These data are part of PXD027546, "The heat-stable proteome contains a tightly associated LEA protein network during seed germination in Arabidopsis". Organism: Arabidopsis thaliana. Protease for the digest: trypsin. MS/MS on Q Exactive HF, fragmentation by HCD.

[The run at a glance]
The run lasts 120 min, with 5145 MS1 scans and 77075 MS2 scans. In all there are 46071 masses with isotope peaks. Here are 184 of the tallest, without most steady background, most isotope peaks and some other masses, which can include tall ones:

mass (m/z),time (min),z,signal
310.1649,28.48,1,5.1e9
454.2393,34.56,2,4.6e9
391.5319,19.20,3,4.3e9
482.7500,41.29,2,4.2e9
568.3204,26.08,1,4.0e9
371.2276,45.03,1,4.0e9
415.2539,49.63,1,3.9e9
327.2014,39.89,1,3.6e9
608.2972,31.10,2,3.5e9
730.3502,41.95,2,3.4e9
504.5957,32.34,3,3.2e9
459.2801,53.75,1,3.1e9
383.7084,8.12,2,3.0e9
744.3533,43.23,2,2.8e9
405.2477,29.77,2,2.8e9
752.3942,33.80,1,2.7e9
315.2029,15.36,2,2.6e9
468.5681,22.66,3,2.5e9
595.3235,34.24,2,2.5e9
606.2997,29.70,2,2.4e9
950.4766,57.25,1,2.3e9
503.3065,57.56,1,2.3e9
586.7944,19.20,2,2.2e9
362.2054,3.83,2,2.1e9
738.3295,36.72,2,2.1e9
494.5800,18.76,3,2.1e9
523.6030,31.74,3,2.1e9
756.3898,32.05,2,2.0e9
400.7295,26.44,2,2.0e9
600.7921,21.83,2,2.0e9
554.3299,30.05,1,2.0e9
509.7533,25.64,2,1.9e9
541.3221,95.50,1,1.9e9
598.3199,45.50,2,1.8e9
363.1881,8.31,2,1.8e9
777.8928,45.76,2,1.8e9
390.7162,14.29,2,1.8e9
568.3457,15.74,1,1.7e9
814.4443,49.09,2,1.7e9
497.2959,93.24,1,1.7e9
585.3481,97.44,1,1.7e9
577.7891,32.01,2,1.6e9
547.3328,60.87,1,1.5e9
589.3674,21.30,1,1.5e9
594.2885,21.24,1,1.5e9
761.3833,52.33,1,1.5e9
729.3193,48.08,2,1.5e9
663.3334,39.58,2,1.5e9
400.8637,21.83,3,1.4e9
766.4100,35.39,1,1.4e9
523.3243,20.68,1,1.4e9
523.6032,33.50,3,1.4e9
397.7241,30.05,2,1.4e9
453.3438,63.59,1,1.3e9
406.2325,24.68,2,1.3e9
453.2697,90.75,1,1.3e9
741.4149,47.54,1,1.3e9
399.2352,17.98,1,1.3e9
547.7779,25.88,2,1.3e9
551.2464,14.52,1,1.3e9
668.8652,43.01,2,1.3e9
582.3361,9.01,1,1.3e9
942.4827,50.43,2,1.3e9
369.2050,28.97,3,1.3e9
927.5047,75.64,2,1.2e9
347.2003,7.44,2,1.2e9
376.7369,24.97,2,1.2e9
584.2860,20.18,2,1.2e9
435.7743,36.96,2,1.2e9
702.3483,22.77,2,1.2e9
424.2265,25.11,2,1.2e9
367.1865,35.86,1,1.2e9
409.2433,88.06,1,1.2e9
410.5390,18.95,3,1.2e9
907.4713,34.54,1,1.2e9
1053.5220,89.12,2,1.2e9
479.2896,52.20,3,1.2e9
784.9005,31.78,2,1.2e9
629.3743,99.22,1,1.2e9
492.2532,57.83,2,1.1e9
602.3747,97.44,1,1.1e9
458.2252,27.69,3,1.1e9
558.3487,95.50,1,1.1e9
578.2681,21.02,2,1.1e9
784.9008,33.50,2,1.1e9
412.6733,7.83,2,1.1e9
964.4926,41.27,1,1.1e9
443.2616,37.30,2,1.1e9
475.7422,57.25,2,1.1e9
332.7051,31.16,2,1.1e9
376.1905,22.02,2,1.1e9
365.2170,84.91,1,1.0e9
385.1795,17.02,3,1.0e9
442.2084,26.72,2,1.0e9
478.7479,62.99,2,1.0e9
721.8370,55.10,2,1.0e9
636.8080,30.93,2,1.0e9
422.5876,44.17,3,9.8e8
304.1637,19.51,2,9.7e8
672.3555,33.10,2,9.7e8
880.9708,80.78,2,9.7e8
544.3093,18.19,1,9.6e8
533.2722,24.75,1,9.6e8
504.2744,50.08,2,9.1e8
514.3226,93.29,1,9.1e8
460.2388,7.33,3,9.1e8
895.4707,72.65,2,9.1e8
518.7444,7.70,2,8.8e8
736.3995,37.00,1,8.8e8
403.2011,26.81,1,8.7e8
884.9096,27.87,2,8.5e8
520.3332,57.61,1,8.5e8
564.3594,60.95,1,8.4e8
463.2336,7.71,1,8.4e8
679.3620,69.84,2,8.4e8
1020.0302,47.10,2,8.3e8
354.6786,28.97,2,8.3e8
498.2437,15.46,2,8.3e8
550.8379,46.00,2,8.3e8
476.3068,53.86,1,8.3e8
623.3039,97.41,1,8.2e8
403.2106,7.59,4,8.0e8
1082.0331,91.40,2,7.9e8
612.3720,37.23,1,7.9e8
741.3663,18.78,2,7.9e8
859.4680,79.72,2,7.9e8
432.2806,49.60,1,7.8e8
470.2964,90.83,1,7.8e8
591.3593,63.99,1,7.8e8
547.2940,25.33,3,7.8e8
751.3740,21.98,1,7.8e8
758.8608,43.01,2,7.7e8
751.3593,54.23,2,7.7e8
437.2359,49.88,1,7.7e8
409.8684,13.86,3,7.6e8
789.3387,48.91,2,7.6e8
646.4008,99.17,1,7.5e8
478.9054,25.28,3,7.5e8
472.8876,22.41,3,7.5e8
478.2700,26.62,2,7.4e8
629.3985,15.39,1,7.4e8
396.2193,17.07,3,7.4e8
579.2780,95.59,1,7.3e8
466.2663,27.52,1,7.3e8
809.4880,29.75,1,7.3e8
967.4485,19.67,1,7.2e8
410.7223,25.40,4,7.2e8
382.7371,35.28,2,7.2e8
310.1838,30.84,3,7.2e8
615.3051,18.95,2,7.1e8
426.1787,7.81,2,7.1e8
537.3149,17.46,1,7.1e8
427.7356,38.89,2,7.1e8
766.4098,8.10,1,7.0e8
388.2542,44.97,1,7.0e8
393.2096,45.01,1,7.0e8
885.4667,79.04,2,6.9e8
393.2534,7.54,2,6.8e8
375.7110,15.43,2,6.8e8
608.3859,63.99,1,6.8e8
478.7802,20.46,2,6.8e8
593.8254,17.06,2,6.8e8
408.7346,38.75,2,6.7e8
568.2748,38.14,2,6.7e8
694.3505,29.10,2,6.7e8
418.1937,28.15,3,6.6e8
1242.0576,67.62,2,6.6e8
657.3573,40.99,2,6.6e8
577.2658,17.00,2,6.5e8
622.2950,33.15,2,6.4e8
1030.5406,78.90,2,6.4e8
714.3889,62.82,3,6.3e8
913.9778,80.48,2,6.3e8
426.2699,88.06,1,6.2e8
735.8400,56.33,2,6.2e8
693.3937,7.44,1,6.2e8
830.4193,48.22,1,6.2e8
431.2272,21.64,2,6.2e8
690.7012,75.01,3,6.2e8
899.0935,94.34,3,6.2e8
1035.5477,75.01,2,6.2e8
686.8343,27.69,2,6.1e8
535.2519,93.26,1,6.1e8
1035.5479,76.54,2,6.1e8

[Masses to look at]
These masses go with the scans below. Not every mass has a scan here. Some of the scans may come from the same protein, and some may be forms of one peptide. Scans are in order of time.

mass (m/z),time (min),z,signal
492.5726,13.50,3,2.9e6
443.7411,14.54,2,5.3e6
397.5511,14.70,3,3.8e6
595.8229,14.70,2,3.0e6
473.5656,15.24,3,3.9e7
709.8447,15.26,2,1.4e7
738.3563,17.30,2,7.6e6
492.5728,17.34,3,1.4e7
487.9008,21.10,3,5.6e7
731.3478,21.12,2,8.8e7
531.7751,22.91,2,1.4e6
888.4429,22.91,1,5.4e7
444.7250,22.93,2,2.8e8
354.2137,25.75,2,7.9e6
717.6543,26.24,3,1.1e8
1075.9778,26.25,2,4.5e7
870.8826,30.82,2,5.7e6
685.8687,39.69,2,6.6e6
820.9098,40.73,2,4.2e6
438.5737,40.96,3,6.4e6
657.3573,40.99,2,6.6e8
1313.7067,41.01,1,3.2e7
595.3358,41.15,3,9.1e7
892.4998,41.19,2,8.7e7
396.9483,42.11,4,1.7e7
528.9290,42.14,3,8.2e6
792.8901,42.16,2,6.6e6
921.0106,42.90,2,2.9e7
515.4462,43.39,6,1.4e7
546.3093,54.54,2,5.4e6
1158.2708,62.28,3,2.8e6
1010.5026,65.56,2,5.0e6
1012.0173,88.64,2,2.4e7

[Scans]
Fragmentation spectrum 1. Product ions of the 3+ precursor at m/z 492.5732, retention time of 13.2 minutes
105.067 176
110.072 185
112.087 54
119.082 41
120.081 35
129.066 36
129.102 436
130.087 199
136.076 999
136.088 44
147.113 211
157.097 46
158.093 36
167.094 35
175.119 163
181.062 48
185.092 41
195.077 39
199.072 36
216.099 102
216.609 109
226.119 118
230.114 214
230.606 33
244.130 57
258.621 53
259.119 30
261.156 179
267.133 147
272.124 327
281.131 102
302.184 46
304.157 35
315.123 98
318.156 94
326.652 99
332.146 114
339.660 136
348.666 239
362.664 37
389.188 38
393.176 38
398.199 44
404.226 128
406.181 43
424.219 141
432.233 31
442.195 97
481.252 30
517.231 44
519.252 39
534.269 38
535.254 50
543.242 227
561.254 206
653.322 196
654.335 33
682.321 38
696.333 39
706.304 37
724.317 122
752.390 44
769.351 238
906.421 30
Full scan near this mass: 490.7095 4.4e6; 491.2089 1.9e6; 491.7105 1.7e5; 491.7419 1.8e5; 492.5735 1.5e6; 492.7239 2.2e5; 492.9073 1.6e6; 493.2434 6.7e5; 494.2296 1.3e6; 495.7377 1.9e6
Fragment annotation:
mz,ion
147.113,y1
261.156,y2
424.219,y3
653.322,y5
752.390,y6
332.146,b2
230.606,b3++
561.254,b4
281.131,b4++
724.317,b5
362.664,b5++
129.102,y1-H2O
130.087,y1-NH3
244.130,y2-NH3
534.269,y4-H2O
535.254,y4-NH3
442.195,b3-H2O
543.242,b4-H2O
272.124,b4-H2O++
706.304,b5-H2O
906.421,b7-H2O
167.094,a1
230.114,int. QT
393.176,int. QTY
110.072,imm(H)
136.076,imm(Y)
Assignment: (cam)-HHQTYVTQYNK, probability 30% or HH(cam)QTYVTQYNK, probability 25% or H(cam)HQTYVTQYNK, probability 15%
From: Superoxide dismutase [Mn] 2, mitochondrial (MSD2, Q9LYK8), if the peptide is right

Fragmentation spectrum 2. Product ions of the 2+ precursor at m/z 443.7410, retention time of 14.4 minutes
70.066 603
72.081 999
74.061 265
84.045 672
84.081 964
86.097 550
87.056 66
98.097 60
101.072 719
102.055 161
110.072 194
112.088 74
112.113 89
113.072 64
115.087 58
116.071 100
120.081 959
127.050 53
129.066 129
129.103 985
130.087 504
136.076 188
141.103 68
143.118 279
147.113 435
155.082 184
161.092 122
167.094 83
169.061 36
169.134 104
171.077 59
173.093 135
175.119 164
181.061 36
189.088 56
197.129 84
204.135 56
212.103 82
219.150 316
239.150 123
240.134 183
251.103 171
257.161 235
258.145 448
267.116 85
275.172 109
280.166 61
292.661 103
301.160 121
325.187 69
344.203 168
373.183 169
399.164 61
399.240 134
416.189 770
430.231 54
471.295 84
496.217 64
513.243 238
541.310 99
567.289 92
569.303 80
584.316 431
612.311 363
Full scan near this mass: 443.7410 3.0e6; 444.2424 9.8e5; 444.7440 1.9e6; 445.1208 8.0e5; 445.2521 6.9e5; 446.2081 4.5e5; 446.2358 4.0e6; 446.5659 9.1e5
Fragment annotation:
mz,ion
147.113,y1
275.172,y2
471.295,y4
301.160,b2
416.189,b3
513.243,b4
612.311,b5
129.103,y1-H2O
130.087,y1-NH3
257.161,y2-H2O
258.145,y2-NH3
399.164,b3-NH3
496.217,b4-NH3
584.316,a5
325.187,int. PVQ
70.066,imm(P)
72.081,imm(V)
74.061,imm(T)
84.045,imm(Q-NH3)
84.081,imm(K-NH3)
101.072,imm(Q)
112.088,imm(R-NH3)
Assignment: (carb)-TRDPVQK, probability 85%
From: Late embryogenesis abundant protein 46 (LEA46, Q9FG31)

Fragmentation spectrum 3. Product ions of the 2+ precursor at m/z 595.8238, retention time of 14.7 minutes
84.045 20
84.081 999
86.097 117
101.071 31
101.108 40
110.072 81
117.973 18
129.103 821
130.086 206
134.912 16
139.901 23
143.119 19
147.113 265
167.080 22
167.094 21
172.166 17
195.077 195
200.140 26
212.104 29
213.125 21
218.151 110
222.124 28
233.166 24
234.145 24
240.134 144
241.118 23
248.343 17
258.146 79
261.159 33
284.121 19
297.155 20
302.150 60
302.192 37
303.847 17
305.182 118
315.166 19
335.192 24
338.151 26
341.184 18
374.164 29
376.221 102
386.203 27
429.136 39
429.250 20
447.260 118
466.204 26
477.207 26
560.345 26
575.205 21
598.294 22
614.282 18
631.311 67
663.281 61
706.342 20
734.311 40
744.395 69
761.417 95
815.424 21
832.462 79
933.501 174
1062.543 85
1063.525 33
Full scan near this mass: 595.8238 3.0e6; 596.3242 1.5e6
Fragment annotation:
mz,ion
147.113,y1
218.151,y2
305.182,y3
376.221,y4
447.260,y5
560.345,y6
761.417,y8
832.462,y9
933.501,y10
1062.543,y11
258.146,b2
631.311,b6
744.395,b7
815.424,b8
129.103,y1-H2O
130.086,y1-NH3
200.140,y2-H2O
429.250,y5-H2O
240.134,b2-H2O
241.118,b2-NH3
341.184,b3-H2O
614.282,b6-NH3
101.108,a1
297.155,int. SNI-H2O
315.166,int. SNI
386.203,int. ASNI
84.045,imm(E-H2O)
84.081,imm(K-NH3)
86.097,imm(L/I)
Assignment: KETASNIAASAK, probability 99%
From: Late embryogenesis abundant protein 46 (LEA46, Q9FG31)

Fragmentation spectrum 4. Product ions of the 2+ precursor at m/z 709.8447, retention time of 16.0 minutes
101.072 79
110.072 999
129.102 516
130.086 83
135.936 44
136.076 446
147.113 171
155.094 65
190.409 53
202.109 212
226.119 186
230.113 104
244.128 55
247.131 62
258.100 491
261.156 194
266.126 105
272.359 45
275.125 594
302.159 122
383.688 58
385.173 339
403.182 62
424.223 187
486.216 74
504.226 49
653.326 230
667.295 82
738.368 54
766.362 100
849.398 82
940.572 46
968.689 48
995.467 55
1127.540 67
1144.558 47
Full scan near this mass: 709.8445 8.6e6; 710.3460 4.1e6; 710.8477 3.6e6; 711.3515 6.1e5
Fragment annotation:
mz,ion
147.113,y1
261.156,y2
424.223,y3
653.326,y5
1144.558,y9
275.125,b2
403.182,b3
504.226,b4
667.295,b5
766.362,b6
383.688,b6++
995.467,b8
129.102,y1-H2O
130.086,y1-NH3
244.128,y2-NH3
1127.540,y9-NH3
385.173,b3-H2O
486.216,b4-H2O
849.398,b7-H2O
247.131,a2
738.368,a6
230.113,int. QT
266.126,int. HQ
101.072,imm(Q)
110.072,imm(H)
136.076,imm(Y)
Assignment: HHQTYVTQYNK, probability 99%
From: Superoxide dismutase [Mn] 2, mitochondrial (MSD2, Q9LYK8)

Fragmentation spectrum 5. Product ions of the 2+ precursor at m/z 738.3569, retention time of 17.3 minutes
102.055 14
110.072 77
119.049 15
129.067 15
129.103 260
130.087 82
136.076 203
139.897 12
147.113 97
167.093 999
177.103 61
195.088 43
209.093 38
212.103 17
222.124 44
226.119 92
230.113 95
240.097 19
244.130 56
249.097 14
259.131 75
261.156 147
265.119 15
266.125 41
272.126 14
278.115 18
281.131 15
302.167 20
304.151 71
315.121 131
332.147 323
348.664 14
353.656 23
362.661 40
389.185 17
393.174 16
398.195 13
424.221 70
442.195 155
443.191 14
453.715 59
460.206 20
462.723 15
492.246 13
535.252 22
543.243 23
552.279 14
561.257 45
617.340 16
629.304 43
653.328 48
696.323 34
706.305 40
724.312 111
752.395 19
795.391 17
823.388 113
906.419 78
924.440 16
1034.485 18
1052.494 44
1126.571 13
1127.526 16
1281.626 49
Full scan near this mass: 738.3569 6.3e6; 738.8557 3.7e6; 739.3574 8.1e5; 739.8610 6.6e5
Compared with scan 4, this peptide measures about 57.02 Da heavier. The peaks in common include that scan's y1, y2, y3 and y5. Shifted by that mass: scan 4's b2 to 332.147, b3 to 460.206, b4 to 561.257, b5 to 724.312, b6 to 823.388.
Fragment annotation:
mz,ion
147.113,y1
261.156,y2
424.221,y3
552.279,y4
653.328,y5
752.395,y6
1281.626,y10
332.147,b2
460.206,b3
561.257,b4
724.312,b5
362.661,b5++
823.388,b6
924.440,b7
462.723,b7++
1052.494,b8
129.103,y1-H2O
130.087,y1-NH3
244.130,y2-NH3
535.252,y4-NH3
442.195,b3-H2O
543.243,b4-H2O
706.305,b5-H2O
353.656,b5-H2O++
906.419,b7-H2O
453.715,b7-H2O++
1034.485,b8-H2O
167.093,a1
304.151,a2
696.323,a5
795.391,a6
212.103,int. QT-H2O
230.113,int. QT
265.119,int. TY
266.125,int. HQ
278.115,int. YN
492.246,int. QTYV
110.072,imm(H)
136.076,imm(Y)
Assignment: H(cam)HQTYVTQYNK, probability 75% or (cam)-HHQTYVTQYNK, probability 10%
From: Superoxide dismutase [Mn] 2, mitochondrial (MSD2, Q9LYK8)

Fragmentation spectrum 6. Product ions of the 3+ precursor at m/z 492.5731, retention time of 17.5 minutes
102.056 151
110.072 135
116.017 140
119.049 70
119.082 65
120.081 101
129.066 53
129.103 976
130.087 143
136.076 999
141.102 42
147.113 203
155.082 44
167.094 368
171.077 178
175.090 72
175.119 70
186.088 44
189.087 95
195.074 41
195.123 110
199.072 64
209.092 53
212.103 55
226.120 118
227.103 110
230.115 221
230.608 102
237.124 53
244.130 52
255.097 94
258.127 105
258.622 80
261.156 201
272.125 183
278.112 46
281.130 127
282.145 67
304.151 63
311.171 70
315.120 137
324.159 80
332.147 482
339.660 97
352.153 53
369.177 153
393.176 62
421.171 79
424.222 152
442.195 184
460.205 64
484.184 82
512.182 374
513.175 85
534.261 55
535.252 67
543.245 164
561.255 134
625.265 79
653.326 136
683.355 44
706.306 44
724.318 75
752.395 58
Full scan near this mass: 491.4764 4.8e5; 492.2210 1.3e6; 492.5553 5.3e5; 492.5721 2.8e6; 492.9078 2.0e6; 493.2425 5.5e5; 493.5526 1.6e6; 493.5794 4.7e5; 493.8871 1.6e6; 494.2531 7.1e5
Fragment annotation:
mz,ion
147.113,y1
261.156,y2
424.222,y3
653.326,y5
752.395,y6
332.147,b2
460.205,b3
230.608,b3++
561.255,b4
281.130,b4++
724.318,b5
129.103,y1-H2O
130.087,y1-NH3
244.130,y2-NH3
535.252,y4-NH3
442.195,b3-H2O
543.245,b4-H2O
272.125,b4-H2O++
706.306,b5-H2O
304.151,a2
212.103,int. QT-H2O
230.115,int. QT
278.112,int. YN
393.176,int. QTY
110.072,imm(H)
136.076,imm(Y)
Assignment: HH(cam)QTYVTQYNK, probability 35% or H(cam)HQTYVTQYNK, probability 25% or (cam)-HHQTYVTQYNK, probability 10%
From: Superoxide dismutase [Mn] 2, mitochondrial (MSD2, Q9LYK8), if the peptide is right

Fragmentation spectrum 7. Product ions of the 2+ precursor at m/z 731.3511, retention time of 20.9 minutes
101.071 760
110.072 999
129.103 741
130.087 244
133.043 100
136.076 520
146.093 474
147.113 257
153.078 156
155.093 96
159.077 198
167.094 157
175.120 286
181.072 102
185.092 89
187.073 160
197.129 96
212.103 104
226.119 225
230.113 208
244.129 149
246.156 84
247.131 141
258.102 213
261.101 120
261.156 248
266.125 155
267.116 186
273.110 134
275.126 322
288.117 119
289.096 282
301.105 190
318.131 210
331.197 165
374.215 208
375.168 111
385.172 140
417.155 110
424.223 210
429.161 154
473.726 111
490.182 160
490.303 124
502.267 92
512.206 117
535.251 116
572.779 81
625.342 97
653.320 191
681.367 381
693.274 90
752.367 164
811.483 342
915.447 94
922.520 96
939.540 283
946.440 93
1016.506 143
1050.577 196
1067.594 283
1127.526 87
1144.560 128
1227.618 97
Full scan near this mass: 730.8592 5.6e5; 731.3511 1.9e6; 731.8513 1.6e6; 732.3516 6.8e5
Compared with scan 4, this peptide measures about 43.01 Da heavier. Shared peaks include scan 4's y1, y2, y3, y5 and y9. Shifted by that mass: that scan's b2 to 318.131.
Fragment annotation:
mz,ion
147.113,y1
261.156,y2
424.223,y3
653.320,y5
915.447,y7
1016.506,y8
1144.560,y9
572.779,y9++
181.072,b1
318.131,b2
129.103,y1-H2O
130.087,y1-NH3
244.129,y2-NH3
535.251,y4-NH3
1127.526,y9-NH3
429.161,b3-NH3
693.274,b5-NH3
153.078,a1
101.071,imm(Q)
110.072,imm(H)
136.076,imm(Y)
Assignment: (carb)-HHQTYVTQYNK, probability 85%
From: Superoxide dismutase [Mn] 2, mitochondrial (MSD2, Q9LYK8)

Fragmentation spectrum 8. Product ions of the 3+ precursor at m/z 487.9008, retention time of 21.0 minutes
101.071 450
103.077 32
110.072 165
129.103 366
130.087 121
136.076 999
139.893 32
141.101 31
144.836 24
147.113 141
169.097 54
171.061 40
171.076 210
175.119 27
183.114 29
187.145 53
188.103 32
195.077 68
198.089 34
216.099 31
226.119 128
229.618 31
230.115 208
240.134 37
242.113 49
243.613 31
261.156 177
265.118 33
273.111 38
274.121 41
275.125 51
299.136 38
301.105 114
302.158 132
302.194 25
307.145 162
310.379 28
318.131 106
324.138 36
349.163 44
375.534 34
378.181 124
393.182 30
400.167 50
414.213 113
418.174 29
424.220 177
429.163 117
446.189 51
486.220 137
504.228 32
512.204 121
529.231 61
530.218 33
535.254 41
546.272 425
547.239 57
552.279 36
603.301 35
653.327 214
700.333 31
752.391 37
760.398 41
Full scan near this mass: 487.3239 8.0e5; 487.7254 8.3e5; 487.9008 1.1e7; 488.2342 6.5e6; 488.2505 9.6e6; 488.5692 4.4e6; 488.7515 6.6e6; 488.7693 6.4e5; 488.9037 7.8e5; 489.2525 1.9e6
Same neutral mass as scan 7, in a different charge state and at about the same time. Shared peaks include scan 7's b2, y1, y2, y3 and y5.
Fragment annotation:
mz,ion
147.113,y1
261.156,y2
424.220,y3
552.279,y4
653.327,y5
752.391,y6
318.131,b2
446.189,b3
547.239,b4
274.121,b4++
129.103,y1-H2O
130.087,y1-NH3
535.254,y4-NH3
429.163,b3-NH3
529.231,b4-H2O
530.218,b4-NH3
265.118,b4-H2O++
230.115,int. QT
101.071,imm(Q)
110.072,imm(H)
136.076,imm(Y)
Assignment: (carb)-HHQTYVTQYNK, probability 75%
From: Superoxide dismutase [Mn] 2, mitochondrial (MSD2, Q9LYK8), if the peptide is right

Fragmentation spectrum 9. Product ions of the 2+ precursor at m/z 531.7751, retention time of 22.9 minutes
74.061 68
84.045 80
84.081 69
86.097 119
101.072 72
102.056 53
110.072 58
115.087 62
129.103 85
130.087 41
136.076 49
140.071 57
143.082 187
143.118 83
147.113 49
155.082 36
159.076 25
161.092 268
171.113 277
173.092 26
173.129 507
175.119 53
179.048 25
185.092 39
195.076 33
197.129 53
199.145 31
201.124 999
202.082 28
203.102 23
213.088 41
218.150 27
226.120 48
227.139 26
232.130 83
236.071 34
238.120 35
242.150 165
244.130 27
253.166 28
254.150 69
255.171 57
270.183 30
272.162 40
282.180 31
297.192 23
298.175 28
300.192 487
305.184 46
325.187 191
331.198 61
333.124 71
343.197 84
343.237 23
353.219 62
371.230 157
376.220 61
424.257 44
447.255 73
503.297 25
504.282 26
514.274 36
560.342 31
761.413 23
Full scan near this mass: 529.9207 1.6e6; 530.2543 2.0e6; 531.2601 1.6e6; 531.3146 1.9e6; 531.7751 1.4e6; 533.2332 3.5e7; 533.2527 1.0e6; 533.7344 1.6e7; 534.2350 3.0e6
Relative to scan 3, the neutral mass is about 128.10 Da lighter. Shared peaks include that scan's y1, y2, y3, y4, y5, y6 and y8.
Fragment annotation:
mz,ion
147.113,y1
218.150,y2
305.184,y3
376.220,y4
447.255,y5
560.342,y6
761.413,y8
129.103,y1-H2O
130.087,y1-NH3
201.124,y2-NH3
272.162,y6-NH3++
213.088,b2-H2O
102.056,a1
203.102,a2
343.197,int. IAAS
74.061,imm(T)
84.045,imm(E-H2O)
84.081,imm(K-NH3)
86.097,imm(L/I)
Assignment: ETASNIAASAK, probability 99%
From: Late embryogenesis abundant protein 46 (LEA46, Q9FG31)

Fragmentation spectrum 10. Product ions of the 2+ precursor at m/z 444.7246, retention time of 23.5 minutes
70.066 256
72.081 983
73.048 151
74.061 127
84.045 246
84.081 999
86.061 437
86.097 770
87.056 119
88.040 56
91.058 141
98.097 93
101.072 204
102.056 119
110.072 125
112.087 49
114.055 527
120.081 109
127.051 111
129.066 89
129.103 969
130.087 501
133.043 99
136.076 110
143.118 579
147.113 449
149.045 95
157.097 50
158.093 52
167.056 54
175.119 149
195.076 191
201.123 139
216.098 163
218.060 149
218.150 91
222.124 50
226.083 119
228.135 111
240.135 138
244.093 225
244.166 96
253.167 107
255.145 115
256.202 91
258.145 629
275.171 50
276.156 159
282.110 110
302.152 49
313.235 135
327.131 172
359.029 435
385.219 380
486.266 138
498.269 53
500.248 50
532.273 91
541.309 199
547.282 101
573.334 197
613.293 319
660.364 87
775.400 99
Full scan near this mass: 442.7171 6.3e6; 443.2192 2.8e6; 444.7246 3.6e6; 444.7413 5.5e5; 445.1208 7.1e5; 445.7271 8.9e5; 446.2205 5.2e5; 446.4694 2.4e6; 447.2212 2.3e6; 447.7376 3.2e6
Fragment annotation:
mz,ion
147.113,y1
276.156,y2
547.282,y4
660.364,y5
775.400,y6
114.055,b1
498.269,b4
613.293,b5
129.103,y1-H2O
130.087,y1-NH3
258.145,y2-H2O
86.061,a1
385.219,int. DLR
500.248,int. DLRD
84.045,imm(E-H2O)
84.081,imm(K-NH3)
86.097,imm(L/I)
88.040,imm(D)
102.056,imm(E)
112.087,imm(R-NH3)
Assignment: (ac)-ADLRDEK, probability 99%
From: Probable dehydrin LEA (LEA, Q96261)

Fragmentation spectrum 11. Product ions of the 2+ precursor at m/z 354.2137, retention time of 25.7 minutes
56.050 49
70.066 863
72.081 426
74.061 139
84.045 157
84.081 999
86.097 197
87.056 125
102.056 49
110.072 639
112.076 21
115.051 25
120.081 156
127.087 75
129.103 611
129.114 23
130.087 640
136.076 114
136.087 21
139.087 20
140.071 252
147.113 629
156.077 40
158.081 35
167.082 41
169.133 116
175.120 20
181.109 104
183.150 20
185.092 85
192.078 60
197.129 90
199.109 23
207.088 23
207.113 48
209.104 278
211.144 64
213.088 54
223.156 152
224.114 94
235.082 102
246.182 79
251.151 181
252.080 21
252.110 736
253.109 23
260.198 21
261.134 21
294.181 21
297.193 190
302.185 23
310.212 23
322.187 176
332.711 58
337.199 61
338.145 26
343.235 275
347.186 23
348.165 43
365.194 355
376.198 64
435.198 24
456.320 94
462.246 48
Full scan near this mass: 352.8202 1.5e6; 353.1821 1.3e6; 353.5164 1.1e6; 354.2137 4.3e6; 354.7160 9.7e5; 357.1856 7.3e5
Fragment annotation:
mz,ion
147.113,y1
260.198,y2
456.320,y4
297.193,y5++
115.051,b2
252.110,b3
129.103,y1-H2O
130.087,y1-NH3
87.056,a2
224.114,a3
169.133,int. PV-CO
197.129,int. PV
310.212,int. PVL
70.066,imm(P)
72.081,imm(V)
84.081,imm(K-NH3)
86.097,imm(L/I)
110.072,imm(H)
Assignment: GGHPVLK, probability 60%
From: hypothetical protein (AT9943_LOCUS18035, A0A7G2F4B1), if the peptide is right

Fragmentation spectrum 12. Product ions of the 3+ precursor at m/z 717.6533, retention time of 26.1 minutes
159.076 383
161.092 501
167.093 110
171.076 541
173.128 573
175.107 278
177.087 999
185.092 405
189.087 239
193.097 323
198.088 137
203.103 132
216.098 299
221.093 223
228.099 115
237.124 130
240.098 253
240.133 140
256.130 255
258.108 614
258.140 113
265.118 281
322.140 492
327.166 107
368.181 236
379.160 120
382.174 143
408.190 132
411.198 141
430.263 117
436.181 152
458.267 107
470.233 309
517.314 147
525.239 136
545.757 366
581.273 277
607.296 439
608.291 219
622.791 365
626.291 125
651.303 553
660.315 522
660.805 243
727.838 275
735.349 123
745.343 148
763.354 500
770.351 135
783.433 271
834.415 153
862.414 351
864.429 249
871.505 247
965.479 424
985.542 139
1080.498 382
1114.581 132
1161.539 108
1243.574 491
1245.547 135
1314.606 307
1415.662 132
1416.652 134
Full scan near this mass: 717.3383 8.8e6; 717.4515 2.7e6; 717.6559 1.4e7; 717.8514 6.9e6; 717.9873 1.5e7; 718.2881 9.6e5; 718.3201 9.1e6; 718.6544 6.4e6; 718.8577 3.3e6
Fragment annotation:
mz,ion
177.087,y2
203.103,b2
411.198,b4
525.239,b5
626.291,b6
763.354,b7
382.174,b7++
862.414,b8
545.757,b12++
1161.539,b13
581.273,b13++
660.315,b15++
770.351,b17++
159.076,y2-H2O
322.140,y3-H2O
379.160,y4-H2O
436.181,y5-H2O
185.092,b2-H2O
256.130,b3-H2O
745.343,b7-H2O
1245.547,b14-NH3
622.791,b14-H2O++
651.303,b15-H2O++
175.107,a2
193.097,int. GY-CO
198.088,int. NT-H2O
216.098,int. NT
221.093,int. GY
237.124,int. YT-CO
265.118,int. YT
Assignment: TTAHNTHVGGGGATGYGTGGGYTG, probability 90%
From: Late embryogenesis abundant protein 46 (LEA46, Q9FG31)

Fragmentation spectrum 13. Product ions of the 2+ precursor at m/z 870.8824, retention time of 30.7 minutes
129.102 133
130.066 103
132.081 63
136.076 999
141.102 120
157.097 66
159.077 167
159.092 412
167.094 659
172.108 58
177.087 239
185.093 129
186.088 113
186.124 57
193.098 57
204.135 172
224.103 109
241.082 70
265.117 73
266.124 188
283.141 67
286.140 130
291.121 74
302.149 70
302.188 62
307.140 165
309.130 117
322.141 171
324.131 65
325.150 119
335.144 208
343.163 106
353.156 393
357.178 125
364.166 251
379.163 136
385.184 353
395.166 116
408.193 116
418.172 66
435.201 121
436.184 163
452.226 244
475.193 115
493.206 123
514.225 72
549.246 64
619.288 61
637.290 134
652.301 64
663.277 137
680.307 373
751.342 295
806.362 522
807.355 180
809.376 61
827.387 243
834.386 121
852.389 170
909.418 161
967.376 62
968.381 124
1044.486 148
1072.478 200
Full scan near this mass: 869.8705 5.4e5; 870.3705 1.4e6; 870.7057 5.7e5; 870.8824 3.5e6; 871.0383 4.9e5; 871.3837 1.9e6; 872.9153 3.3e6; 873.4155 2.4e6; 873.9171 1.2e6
Compared with scan 12, this peptide measures about 410.19 Da lighter. Recurring here: scan 12's y2. Moved by the same mass: that scan's b8 to 452.226 (b4 here), b13 to 751.342 (b9 here).
Fragment annotation:
mz,ion
177.087,y2
353.156,b3
452.226,b4
680.307,b8
751.342,b9
852.389,b10
909.418,b11
1072.478,b12
159.077,y2-H2O
322.141,y3-H2O
379.163,y4-H2O
436.184,y5-H2O
493.206,y6-H2O
335.144,b3-H2O
435.201,b4-NH3
549.246,b6-NH3
663.277,b8-NH3
834.386,b10-H2O
1044.486,a12
129.102,int. VG-CO
157.097,int. VG
186.088,int. GGA
265.117,int. YT
136.076,imm(Y)
Assignment: NTHVGGGGATGYGTGGGYTG, probability 90%
From: Late embryogenesis abundant protein 46 (LEA46, Q9FG31)

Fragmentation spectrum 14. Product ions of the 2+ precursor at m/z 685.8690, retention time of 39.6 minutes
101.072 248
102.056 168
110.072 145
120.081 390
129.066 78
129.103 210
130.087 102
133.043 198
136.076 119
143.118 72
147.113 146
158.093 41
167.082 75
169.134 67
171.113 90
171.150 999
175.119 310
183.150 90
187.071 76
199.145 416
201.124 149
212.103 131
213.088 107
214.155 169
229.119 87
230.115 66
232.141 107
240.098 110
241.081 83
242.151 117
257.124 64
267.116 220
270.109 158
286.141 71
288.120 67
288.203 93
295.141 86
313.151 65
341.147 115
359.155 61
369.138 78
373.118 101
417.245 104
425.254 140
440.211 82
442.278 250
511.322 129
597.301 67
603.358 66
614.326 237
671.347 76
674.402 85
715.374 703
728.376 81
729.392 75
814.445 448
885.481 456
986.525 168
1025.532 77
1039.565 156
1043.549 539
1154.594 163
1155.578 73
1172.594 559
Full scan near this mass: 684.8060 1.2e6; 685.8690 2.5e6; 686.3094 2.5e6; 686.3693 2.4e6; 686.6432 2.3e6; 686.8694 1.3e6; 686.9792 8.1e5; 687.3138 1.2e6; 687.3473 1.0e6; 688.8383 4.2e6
Fragment annotation:
mz,ion
175.119,y1
232.141,y2
442.278,y4
614.326,y5
715.374,y6
814.445,y7
885.481,y8
986.525,y9
1043.549,y10
1172.594,y11
199.145,b2
158.093,y1-NH3
425.254,y4-NH3
597.301,y5-NH3
1025.532,y10-H2O
171.150,a2
143.118,int. AV-CO
171.113,int. AV
187.071,int. EG
201.124,int. VT
212.103,int. GTA-H2O
229.119,int. VE
230.115,int. GTA
270.109,int. D(cam)P
286.141,int. VEG
288.120,int. EGT
359.155,int. EGTA
102.056,imm(E)
Assignment: VVEGTAVTD(cam)PIGR, probability 90%
From: Late embryogenesis abundant protein 46 (LEA46, Q9FG31)

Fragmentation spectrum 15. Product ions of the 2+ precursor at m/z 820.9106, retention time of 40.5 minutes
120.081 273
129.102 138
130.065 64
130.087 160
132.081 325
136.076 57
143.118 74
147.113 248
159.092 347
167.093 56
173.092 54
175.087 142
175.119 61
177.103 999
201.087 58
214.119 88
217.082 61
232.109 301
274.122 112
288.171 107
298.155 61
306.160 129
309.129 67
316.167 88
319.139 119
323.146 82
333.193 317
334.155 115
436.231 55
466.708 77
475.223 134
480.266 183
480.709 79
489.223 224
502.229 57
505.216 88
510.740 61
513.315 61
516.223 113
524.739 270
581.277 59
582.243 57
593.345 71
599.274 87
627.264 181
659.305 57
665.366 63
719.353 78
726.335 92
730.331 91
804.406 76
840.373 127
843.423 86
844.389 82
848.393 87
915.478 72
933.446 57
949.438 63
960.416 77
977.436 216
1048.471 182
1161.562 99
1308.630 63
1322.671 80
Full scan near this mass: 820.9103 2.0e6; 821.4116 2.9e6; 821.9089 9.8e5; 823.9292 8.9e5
Fragment annotation:
mz,ion
147.113,y1
333.193,y2
480.266,y3
593.345,y4
915.478,y7
1322.671,y12
319.139,b2
627.264,b6
726.335,b7
840.373,b8
977.436,b9
489.223,b9++
1048.471,b10
524.739,b10++
1161.562,b11
581.277,b11++
1308.630,b12
129.102,y1-H2O
130.087,y1-NH3
316.167,y2-NH3
960.416,b9-NH3
480.709,b9-NH3++
516.223,b10-NH3++
177.103,a1
949.438,a9
214.119,int. VN
306.160,int. FW-CO
309.129,int. GGGH
323.146,int. NHA
334.155,int. FW
436.231,int. NHAI
120.081,imm(F)
159.092,imm(W)
Assignment: (cam)-FNGGGHVNHAIFWK, probability 65% or FNGGGH(cam)VNHAIFWK, probability 5%
From: Superoxide dismutase [Mn] 2, mitochondrial (MSD2, Q9LYK8), if the peptide is right

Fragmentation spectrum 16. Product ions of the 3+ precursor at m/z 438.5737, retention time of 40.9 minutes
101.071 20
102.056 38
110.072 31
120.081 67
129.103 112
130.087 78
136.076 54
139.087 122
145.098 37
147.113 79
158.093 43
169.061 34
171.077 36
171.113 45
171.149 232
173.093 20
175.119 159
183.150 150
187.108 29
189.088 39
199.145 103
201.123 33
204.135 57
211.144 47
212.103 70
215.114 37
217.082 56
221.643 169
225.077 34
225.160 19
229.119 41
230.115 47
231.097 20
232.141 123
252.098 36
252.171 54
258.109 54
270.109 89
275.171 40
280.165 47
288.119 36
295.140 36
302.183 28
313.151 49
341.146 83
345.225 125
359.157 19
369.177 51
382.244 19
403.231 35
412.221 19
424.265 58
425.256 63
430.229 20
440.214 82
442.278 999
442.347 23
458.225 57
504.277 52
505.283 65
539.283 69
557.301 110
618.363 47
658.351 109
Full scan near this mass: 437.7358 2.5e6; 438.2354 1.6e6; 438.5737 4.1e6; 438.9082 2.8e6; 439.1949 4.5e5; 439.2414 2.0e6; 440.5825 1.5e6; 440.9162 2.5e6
Against scan 14, this peptide measures about 57.02 Da lighter. Recurring here: scan 14's b2, y1, y2 and y4. Moved by the same mass: scan 14's y6 to 658.351.
Fragment annotation:
mz,ion
175.119,y1
232.141,y2
345.225,y3
442.278,y4
221.643,y4++
658.351,y6
199.145,b2
158.093,y1-NH3
215.114,y2-NH3
424.265,y4-H2O
425.256,y4-NH3
539.283,b6-H2O
171.149,a2
145.098,int. TA-CO
171.113,int. AV
173.093,int. TA
183.150,int. PI-CO
189.088,int. TD-CO
201.123,int. VT
211.144,int. PI
212.103,int. GTA-H2O
217.082,int. TD
229.119,int. VE
230.115,int. GTA
270.109,int. EGT-H2O
288.119,int. EGT
359.157,int. EGTA
102.056,imm(E)
Assignment: VVEGTAVTDPIGR, probability 99%
From: Late embryogenesis abundant protein 46 (LEA46, Q9FG31)

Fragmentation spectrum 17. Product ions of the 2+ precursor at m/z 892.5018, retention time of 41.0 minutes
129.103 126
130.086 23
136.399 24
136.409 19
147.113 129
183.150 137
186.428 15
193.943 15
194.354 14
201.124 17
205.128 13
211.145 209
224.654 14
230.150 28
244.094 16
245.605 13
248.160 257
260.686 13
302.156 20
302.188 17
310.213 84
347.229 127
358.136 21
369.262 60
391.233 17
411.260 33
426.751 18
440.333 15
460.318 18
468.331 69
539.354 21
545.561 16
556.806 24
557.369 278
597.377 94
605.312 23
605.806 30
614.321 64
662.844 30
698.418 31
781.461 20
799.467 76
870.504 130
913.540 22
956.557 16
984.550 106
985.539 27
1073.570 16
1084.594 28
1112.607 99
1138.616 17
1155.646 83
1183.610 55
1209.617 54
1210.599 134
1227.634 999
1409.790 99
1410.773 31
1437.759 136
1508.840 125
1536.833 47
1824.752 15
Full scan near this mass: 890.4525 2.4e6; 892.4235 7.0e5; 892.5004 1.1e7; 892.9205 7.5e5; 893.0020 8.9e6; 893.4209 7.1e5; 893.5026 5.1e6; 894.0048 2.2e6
Fragment annotation:
mz,ion
147.113,y1
248.160,y2
347.229,y3
460.318,y4
557.369,y5
985.539,y9
369.262,b3
468.331,b4
597.377,b5
698.418,b6
799.467,b7
870.504,b8
984.550,b9
1112.607,b10
556.806,b10++
1227.634,b11
614.321,b11++
662.844,b12++
1437.759,b13
1536.833,b14
129.103,y1-H2O
130.086,y1-NH3
230.150,y2-H2O
539.354,y5-H2O
781.461,b7-H2O
426.751,b8-H2O++
1209.617,b11-H2O
1210.599,b11-NH3
605.312,b11-H2O++
605.806,b11-NH3++
440.333,a4
956.557,a9
1508.840,a14
183.150,int. PL-CO
201.124,int. VT
211.145,int. PL
244.094,int. QD
310.213,int. PLV
358.136,int. NQD
411.260,int. PLVT
Assignment: RLVVETTANQDPLVTK, probability 99%
From: Superoxide dismutase [Mn] 2, mitochondrial (MSD2, Q9LYK8)

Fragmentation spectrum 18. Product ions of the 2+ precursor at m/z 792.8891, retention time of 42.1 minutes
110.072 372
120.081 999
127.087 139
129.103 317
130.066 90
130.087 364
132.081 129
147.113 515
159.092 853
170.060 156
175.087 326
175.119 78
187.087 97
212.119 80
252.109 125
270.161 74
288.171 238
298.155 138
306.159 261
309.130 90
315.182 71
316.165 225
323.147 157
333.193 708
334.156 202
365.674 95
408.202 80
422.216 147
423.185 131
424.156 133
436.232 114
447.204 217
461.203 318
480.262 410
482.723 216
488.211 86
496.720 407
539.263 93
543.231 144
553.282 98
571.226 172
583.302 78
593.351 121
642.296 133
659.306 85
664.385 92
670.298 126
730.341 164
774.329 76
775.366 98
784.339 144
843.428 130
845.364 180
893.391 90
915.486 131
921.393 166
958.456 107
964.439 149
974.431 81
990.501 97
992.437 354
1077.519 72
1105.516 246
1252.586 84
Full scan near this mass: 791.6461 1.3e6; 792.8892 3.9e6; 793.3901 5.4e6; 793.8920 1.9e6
Fragment annotation:
mz,ion
147.113,y1
333.193,y2
480.262,y3
593.351,y4
664.385,y5
915.486,y7
571.226,b6
670.298,b7
784.339,b8
921.393,b9
461.203,b9++
992.437,b10
496.720,b10++
1105.516,b11
1252.586,b12
129.103,y1-H2O
130.087,y1-NH3
315.182,y2-H2O
316.165,y2-NH3
974.431,b10-H2O
488.211,b10-NH3++
543.231,a6
964.439,a10
1077.519,a11
252.109,int. NH
306.159,int. FW-CO
309.130,int. GGGH
323.147,int. NHA
334.156,int. FW
408.202,int. GHVN
422.216,int. VNHA
436.232,int. NHAI
110.072,imm(H)
120.081,imm(F)
159.092,imm(W)
Assignment: FN(deam)GGGHVNHAIFWK, probability 98%
From: Superoxide dismutase [Mn] 2, mitochondrial (MSD2, Q9LYK8)

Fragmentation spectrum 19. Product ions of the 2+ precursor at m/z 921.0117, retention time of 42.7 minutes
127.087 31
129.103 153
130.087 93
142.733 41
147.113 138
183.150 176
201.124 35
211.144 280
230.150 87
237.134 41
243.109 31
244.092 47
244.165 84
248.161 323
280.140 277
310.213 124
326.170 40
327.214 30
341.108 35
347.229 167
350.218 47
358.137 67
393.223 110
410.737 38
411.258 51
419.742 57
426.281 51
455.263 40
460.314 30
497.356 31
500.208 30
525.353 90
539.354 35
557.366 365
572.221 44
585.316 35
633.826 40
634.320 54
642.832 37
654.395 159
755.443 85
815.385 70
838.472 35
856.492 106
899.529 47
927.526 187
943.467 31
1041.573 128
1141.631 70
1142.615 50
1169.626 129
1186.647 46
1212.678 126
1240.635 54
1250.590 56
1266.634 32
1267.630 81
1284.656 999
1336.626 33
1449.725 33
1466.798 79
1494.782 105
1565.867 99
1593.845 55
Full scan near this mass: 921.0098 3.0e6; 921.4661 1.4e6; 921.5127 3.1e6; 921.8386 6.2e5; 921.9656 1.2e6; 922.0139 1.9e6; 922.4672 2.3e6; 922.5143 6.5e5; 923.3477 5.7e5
Fragment annotation:
mz,ion
147.113,y1
248.161,y2
347.229,y3
460.314,y4
557.366,y5
327.214,b2
426.281,b3
525.353,b4
654.395,b5
755.443,b6
856.492,b7
927.526,b8
1041.573,b9
1169.626,b10
585.316,b10++
1284.656,b11
642.832,b11++
1494.782,b13
129.103,y1-H2O
130.087,y1-NH3
230.150,y2-H2O
539.354,y5-H2O
838.472,b7-H2O
455.263,b8-H2O++
1266.634,b11-H2O
1267.630,b11-NH3
633.826,b11-H2O++
634.320,b11-NH3++
497.356,a4
899.529,a8
1141.631,a10
1466.798,a13
183.150,int. PL-CO
201.124,int. VT
211.144,int. PL
243.109,int. NQ
244.092,int. QD
310.213,int. PLV
326.170,int. DPL
358.137,int. NQD
411.258,int. PLVT
Assignment: (cam)-RLVVETTANQDPLVTK, probability 45%
From: Superoxide dismutase [Mn] 2, mitochondrial (MSD2, Q9LYK8), if the peptide is right

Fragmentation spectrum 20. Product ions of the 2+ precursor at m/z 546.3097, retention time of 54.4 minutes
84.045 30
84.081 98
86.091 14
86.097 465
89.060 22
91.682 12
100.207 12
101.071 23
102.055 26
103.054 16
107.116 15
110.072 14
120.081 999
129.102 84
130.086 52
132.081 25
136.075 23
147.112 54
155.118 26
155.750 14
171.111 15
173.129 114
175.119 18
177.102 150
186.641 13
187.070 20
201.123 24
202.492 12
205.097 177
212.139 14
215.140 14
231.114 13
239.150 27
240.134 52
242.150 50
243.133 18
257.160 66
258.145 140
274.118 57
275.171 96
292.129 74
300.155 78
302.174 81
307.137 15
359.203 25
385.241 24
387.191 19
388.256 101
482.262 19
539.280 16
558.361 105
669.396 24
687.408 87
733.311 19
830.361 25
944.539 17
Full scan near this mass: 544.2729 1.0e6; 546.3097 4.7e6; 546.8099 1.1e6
Fragment annotation:
mz,ion
147.112,y1
275.171,y2
388.256,y3
558.361,y5
687.408,y6
944.539,y9
205.097,b2
292.129,b3
129.102,y1-H2O
130.086,y1-NH3
257.160,y2-H2O
258.145,y2-NH3
669.396,y6-H2O
274.118,b3-H2O
177.102,a2
171.111,int. GL
173.129,int. SL-CO
187.070,int. EG
201.123,int. SL
215.140,int. LE-CO
242.150,int. IQ
243.133,int. LE
300.155,int. LEG
84.045,imm(E-H2O)
84.081,imm(K-NH3)
86.097,imm(L/I)
101.071,imm(Q)
102.055,imm(E)
120.081,imm(F)
Assignment: FGSLEGLIQK, probability 99%
From: Superoxide dismutase [Mn] 2, mitochondrial (MSD2, Q9LYK8)

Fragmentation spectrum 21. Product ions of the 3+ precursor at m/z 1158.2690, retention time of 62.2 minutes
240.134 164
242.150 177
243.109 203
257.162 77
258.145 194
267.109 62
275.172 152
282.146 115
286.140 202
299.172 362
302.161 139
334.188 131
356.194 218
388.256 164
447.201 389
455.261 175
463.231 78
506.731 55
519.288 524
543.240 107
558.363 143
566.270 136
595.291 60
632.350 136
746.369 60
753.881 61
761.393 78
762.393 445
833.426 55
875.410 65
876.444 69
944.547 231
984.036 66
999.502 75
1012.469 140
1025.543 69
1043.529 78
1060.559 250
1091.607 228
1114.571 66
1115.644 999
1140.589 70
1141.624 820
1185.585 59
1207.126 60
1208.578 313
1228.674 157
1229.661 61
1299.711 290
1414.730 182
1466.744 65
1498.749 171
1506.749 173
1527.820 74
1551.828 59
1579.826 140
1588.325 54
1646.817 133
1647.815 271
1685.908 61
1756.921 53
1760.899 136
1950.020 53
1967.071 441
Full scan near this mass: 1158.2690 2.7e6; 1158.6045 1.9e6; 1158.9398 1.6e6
Against scan 20, this peptide measures about 2381.18 Da heavier. Shared peaks include scan 20's y2, y3, y5 and y9.
Fragment annotation:
mz,ion
275.172,y2
388.256,y3
558.363,y5
944.547,y9
1091.607,y10
1228.674,y11
1299.711,y12
1414.730,y13
1527.820,y14
1685.908,y16
1756.921,y17
1967.071,y19
984.036,y19++
1207.126,y23++
299.172,b3
632.350,b6
761.393,b7
1060.559,b11
1506.749,b15
753.881,b15++
257.162,y2-H2O
258.145,y2-NH3
1950.020,y19-NH3
282.146,b3-NH3
1043.529,b11-NH3
1140.589,b12-NH3
1114.571,b23-NH3++
334.188,int. PVH
447.201,int. PPHD
463.231,int. PVHE
Assignment: NLAPVHEGGGKPPHDPLASAIDAHFGSLEGLIQK, probability 90%
From: Superoxide dismutase [Mn] 2, mitochondrial (MSD2, Q9LYK8)

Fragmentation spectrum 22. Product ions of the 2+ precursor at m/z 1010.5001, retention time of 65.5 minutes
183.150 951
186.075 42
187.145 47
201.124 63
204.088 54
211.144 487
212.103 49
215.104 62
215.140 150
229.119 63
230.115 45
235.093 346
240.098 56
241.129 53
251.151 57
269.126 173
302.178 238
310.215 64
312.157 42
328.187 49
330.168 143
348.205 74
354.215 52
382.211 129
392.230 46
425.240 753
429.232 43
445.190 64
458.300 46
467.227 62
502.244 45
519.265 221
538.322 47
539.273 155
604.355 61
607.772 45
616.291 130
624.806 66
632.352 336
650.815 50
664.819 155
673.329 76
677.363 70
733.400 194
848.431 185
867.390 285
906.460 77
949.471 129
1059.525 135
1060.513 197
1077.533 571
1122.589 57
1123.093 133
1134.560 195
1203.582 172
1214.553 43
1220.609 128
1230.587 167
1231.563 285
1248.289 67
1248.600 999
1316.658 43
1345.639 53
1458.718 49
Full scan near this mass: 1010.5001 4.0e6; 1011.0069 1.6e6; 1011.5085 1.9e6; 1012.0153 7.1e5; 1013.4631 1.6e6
Fragment annotation:
mz,ion
235.093,y2
269.126,b3
382.211,b4
519.265,b5
632.352,b6
733.400,b7
848.431,b8
949.471,b9
1077.533,b10
539.273,b10++
1134.560,b11
1248.600,b12
624.806,b12++
1345.639,b13
673.329,b13++
1458.718,b14
330.168,y3-H2O
445.190,y4-H2O
502.244,b5-NH3
1059.525,b10-H2O
1060.513,b10-NH3
1230.587,b12-H2O
1231.563,b12-NH3
616.291,b12-NH3++
664.819,b13-NH3++
241.129,a3
354.215,a4
604.355,a6
1220.609,a12
183.150,int. PI-CO
187.145,int. LT-CO
201.124,int. DL-CO
211.144,int. PI
212.103,int. NP
215.104,int. VD
215.140,int. LT
229.119,int. DL
230.115,int. TQ
251.151,int. IH
310.215,int. PIV
328.187,int. IVD
348.205,int. PIH
425.240,int. PIVD
467.227,int. HLTD
538.322,int. PIVDL
677.363,int. PIHLTD
Assignment: GNPIHLTDTQGNPIVDLTD, probability 99%
From: Probable dehydrin LEA (LEA, Q96261)

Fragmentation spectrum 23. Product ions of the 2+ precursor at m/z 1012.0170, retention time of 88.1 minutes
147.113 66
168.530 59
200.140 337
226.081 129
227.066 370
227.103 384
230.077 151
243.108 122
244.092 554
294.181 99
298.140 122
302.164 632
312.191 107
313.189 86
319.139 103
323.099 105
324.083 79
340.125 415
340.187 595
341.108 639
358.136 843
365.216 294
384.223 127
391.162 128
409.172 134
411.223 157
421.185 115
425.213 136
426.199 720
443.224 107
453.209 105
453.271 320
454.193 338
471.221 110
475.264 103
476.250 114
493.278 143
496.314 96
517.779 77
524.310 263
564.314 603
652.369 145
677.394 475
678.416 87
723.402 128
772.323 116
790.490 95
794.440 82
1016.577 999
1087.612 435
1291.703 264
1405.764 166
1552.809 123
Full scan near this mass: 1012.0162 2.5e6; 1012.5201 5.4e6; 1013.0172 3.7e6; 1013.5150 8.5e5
Fragment annotation: nothing assigned
Assignment: unknown

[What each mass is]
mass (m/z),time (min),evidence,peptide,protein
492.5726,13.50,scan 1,(cam)-HHQTYVTQYNK (only a guess),"MSD2, if the peptide is right"
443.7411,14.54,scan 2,(carb)-TRDPVQK,LEA46
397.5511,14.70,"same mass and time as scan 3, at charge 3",KETASNIAASAK,LEA46
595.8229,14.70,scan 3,KETASNIAASAK,LEA46
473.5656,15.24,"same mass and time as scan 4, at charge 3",HHQTYVTQYNK,MSD2
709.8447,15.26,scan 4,HHQTYVTQYNK,MSD2
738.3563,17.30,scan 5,H(cam)HQTYVTQYNK (site uncertain),MSD2
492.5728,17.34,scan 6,HH(cam)QTYVTQYNK (only a guess),"MSD2, if the peptide is right"
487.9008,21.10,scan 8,(carb)-HHQTYVTQYNK (uncertain),"MSD2, if the peptide is right"
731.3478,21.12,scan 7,(carb)-HHQTYVTQYNK,MSD2
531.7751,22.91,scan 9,ETASNIAASAK,LEA46
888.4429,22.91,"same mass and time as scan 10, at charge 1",(ac)-ADLRDEK,LEA
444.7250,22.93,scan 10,(ac)-ADLRDEK,LEA
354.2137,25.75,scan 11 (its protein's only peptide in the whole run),GGHPVLK (uncertain),"hypothetical protein (A0A7G2F4B1), if the peptide is right (rests on one peptide)"
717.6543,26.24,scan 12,TTAHNTHVGGGGATGYGTGGGYTG,LEA46
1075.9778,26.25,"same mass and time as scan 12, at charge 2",TTAHNTHVGGGGATGYGTGGGYTG,LEA46
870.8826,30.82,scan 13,NTHVGGGGATGYGTGGGYTG,LEA46
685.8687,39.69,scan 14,VVEGTAVTD(cam)PIGR,LEA46
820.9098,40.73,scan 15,(cam)-FNGGGHVNHAIFWK (uncertain),"MSD2, if the peptide is right"
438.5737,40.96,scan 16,VVEGTAVTDPIGR,LEA46
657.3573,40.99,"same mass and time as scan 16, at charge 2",VVEGTAVTDPIGR,LEA46
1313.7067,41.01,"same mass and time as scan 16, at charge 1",VVEGTAVTDPIGR,LEA46
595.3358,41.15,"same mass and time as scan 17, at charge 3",RLVVETTANQDPLVTK,MSD2
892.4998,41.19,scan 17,RLVVETTANQDPLVTK,MSD2
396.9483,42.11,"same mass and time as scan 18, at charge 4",FN(deam)GGGHVNHAIFWK,MSD2
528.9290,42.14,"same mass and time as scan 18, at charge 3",FN(deam)GGGHVNHAIFWK,MSD2
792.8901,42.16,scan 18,FN(deam)GGGHVNHAIFWK,MSD2
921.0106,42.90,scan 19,(cam)-RLVVETTANQDPLVTK (only a guess),"MSD2, if the peptide is right"
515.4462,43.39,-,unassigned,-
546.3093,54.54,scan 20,FGSLEGLIQK,MSD2
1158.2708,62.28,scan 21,NLAPVHEGGGKPPHDPLASAIDAHFGSLEGLIQK,MSD2
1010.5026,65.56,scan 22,GNPIHLTDTQGNPIVDLTD,LEA
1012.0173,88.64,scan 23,unassigned,-

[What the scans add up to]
- Scans 2, 3, 9, 12, 13, 14 and 16: 6 peptides of Late embryogenesis abundant protein 46 (LEA46, Q9FG31). These scans cover residues 5-16, 35-41, 116-128 and 135-158 of its 158 residues.
- Scans 4, 5, 7, 17, 18, 20 and 21: 5 peptides of Superoxide dismutase [Mn] 2, mitochondrial (MSD2, Q9LYK8). These scans cover residues 64-74, 100-147 and 171-186 of its 241 residues. Scans 1, 6, 8, 15 and 19 may belong here too.
- Scans 10 and 22: 2 peptides of Probable dehydrin LEA (LEA, Q96261). These scans cover residues 2-27 of its 185 residues.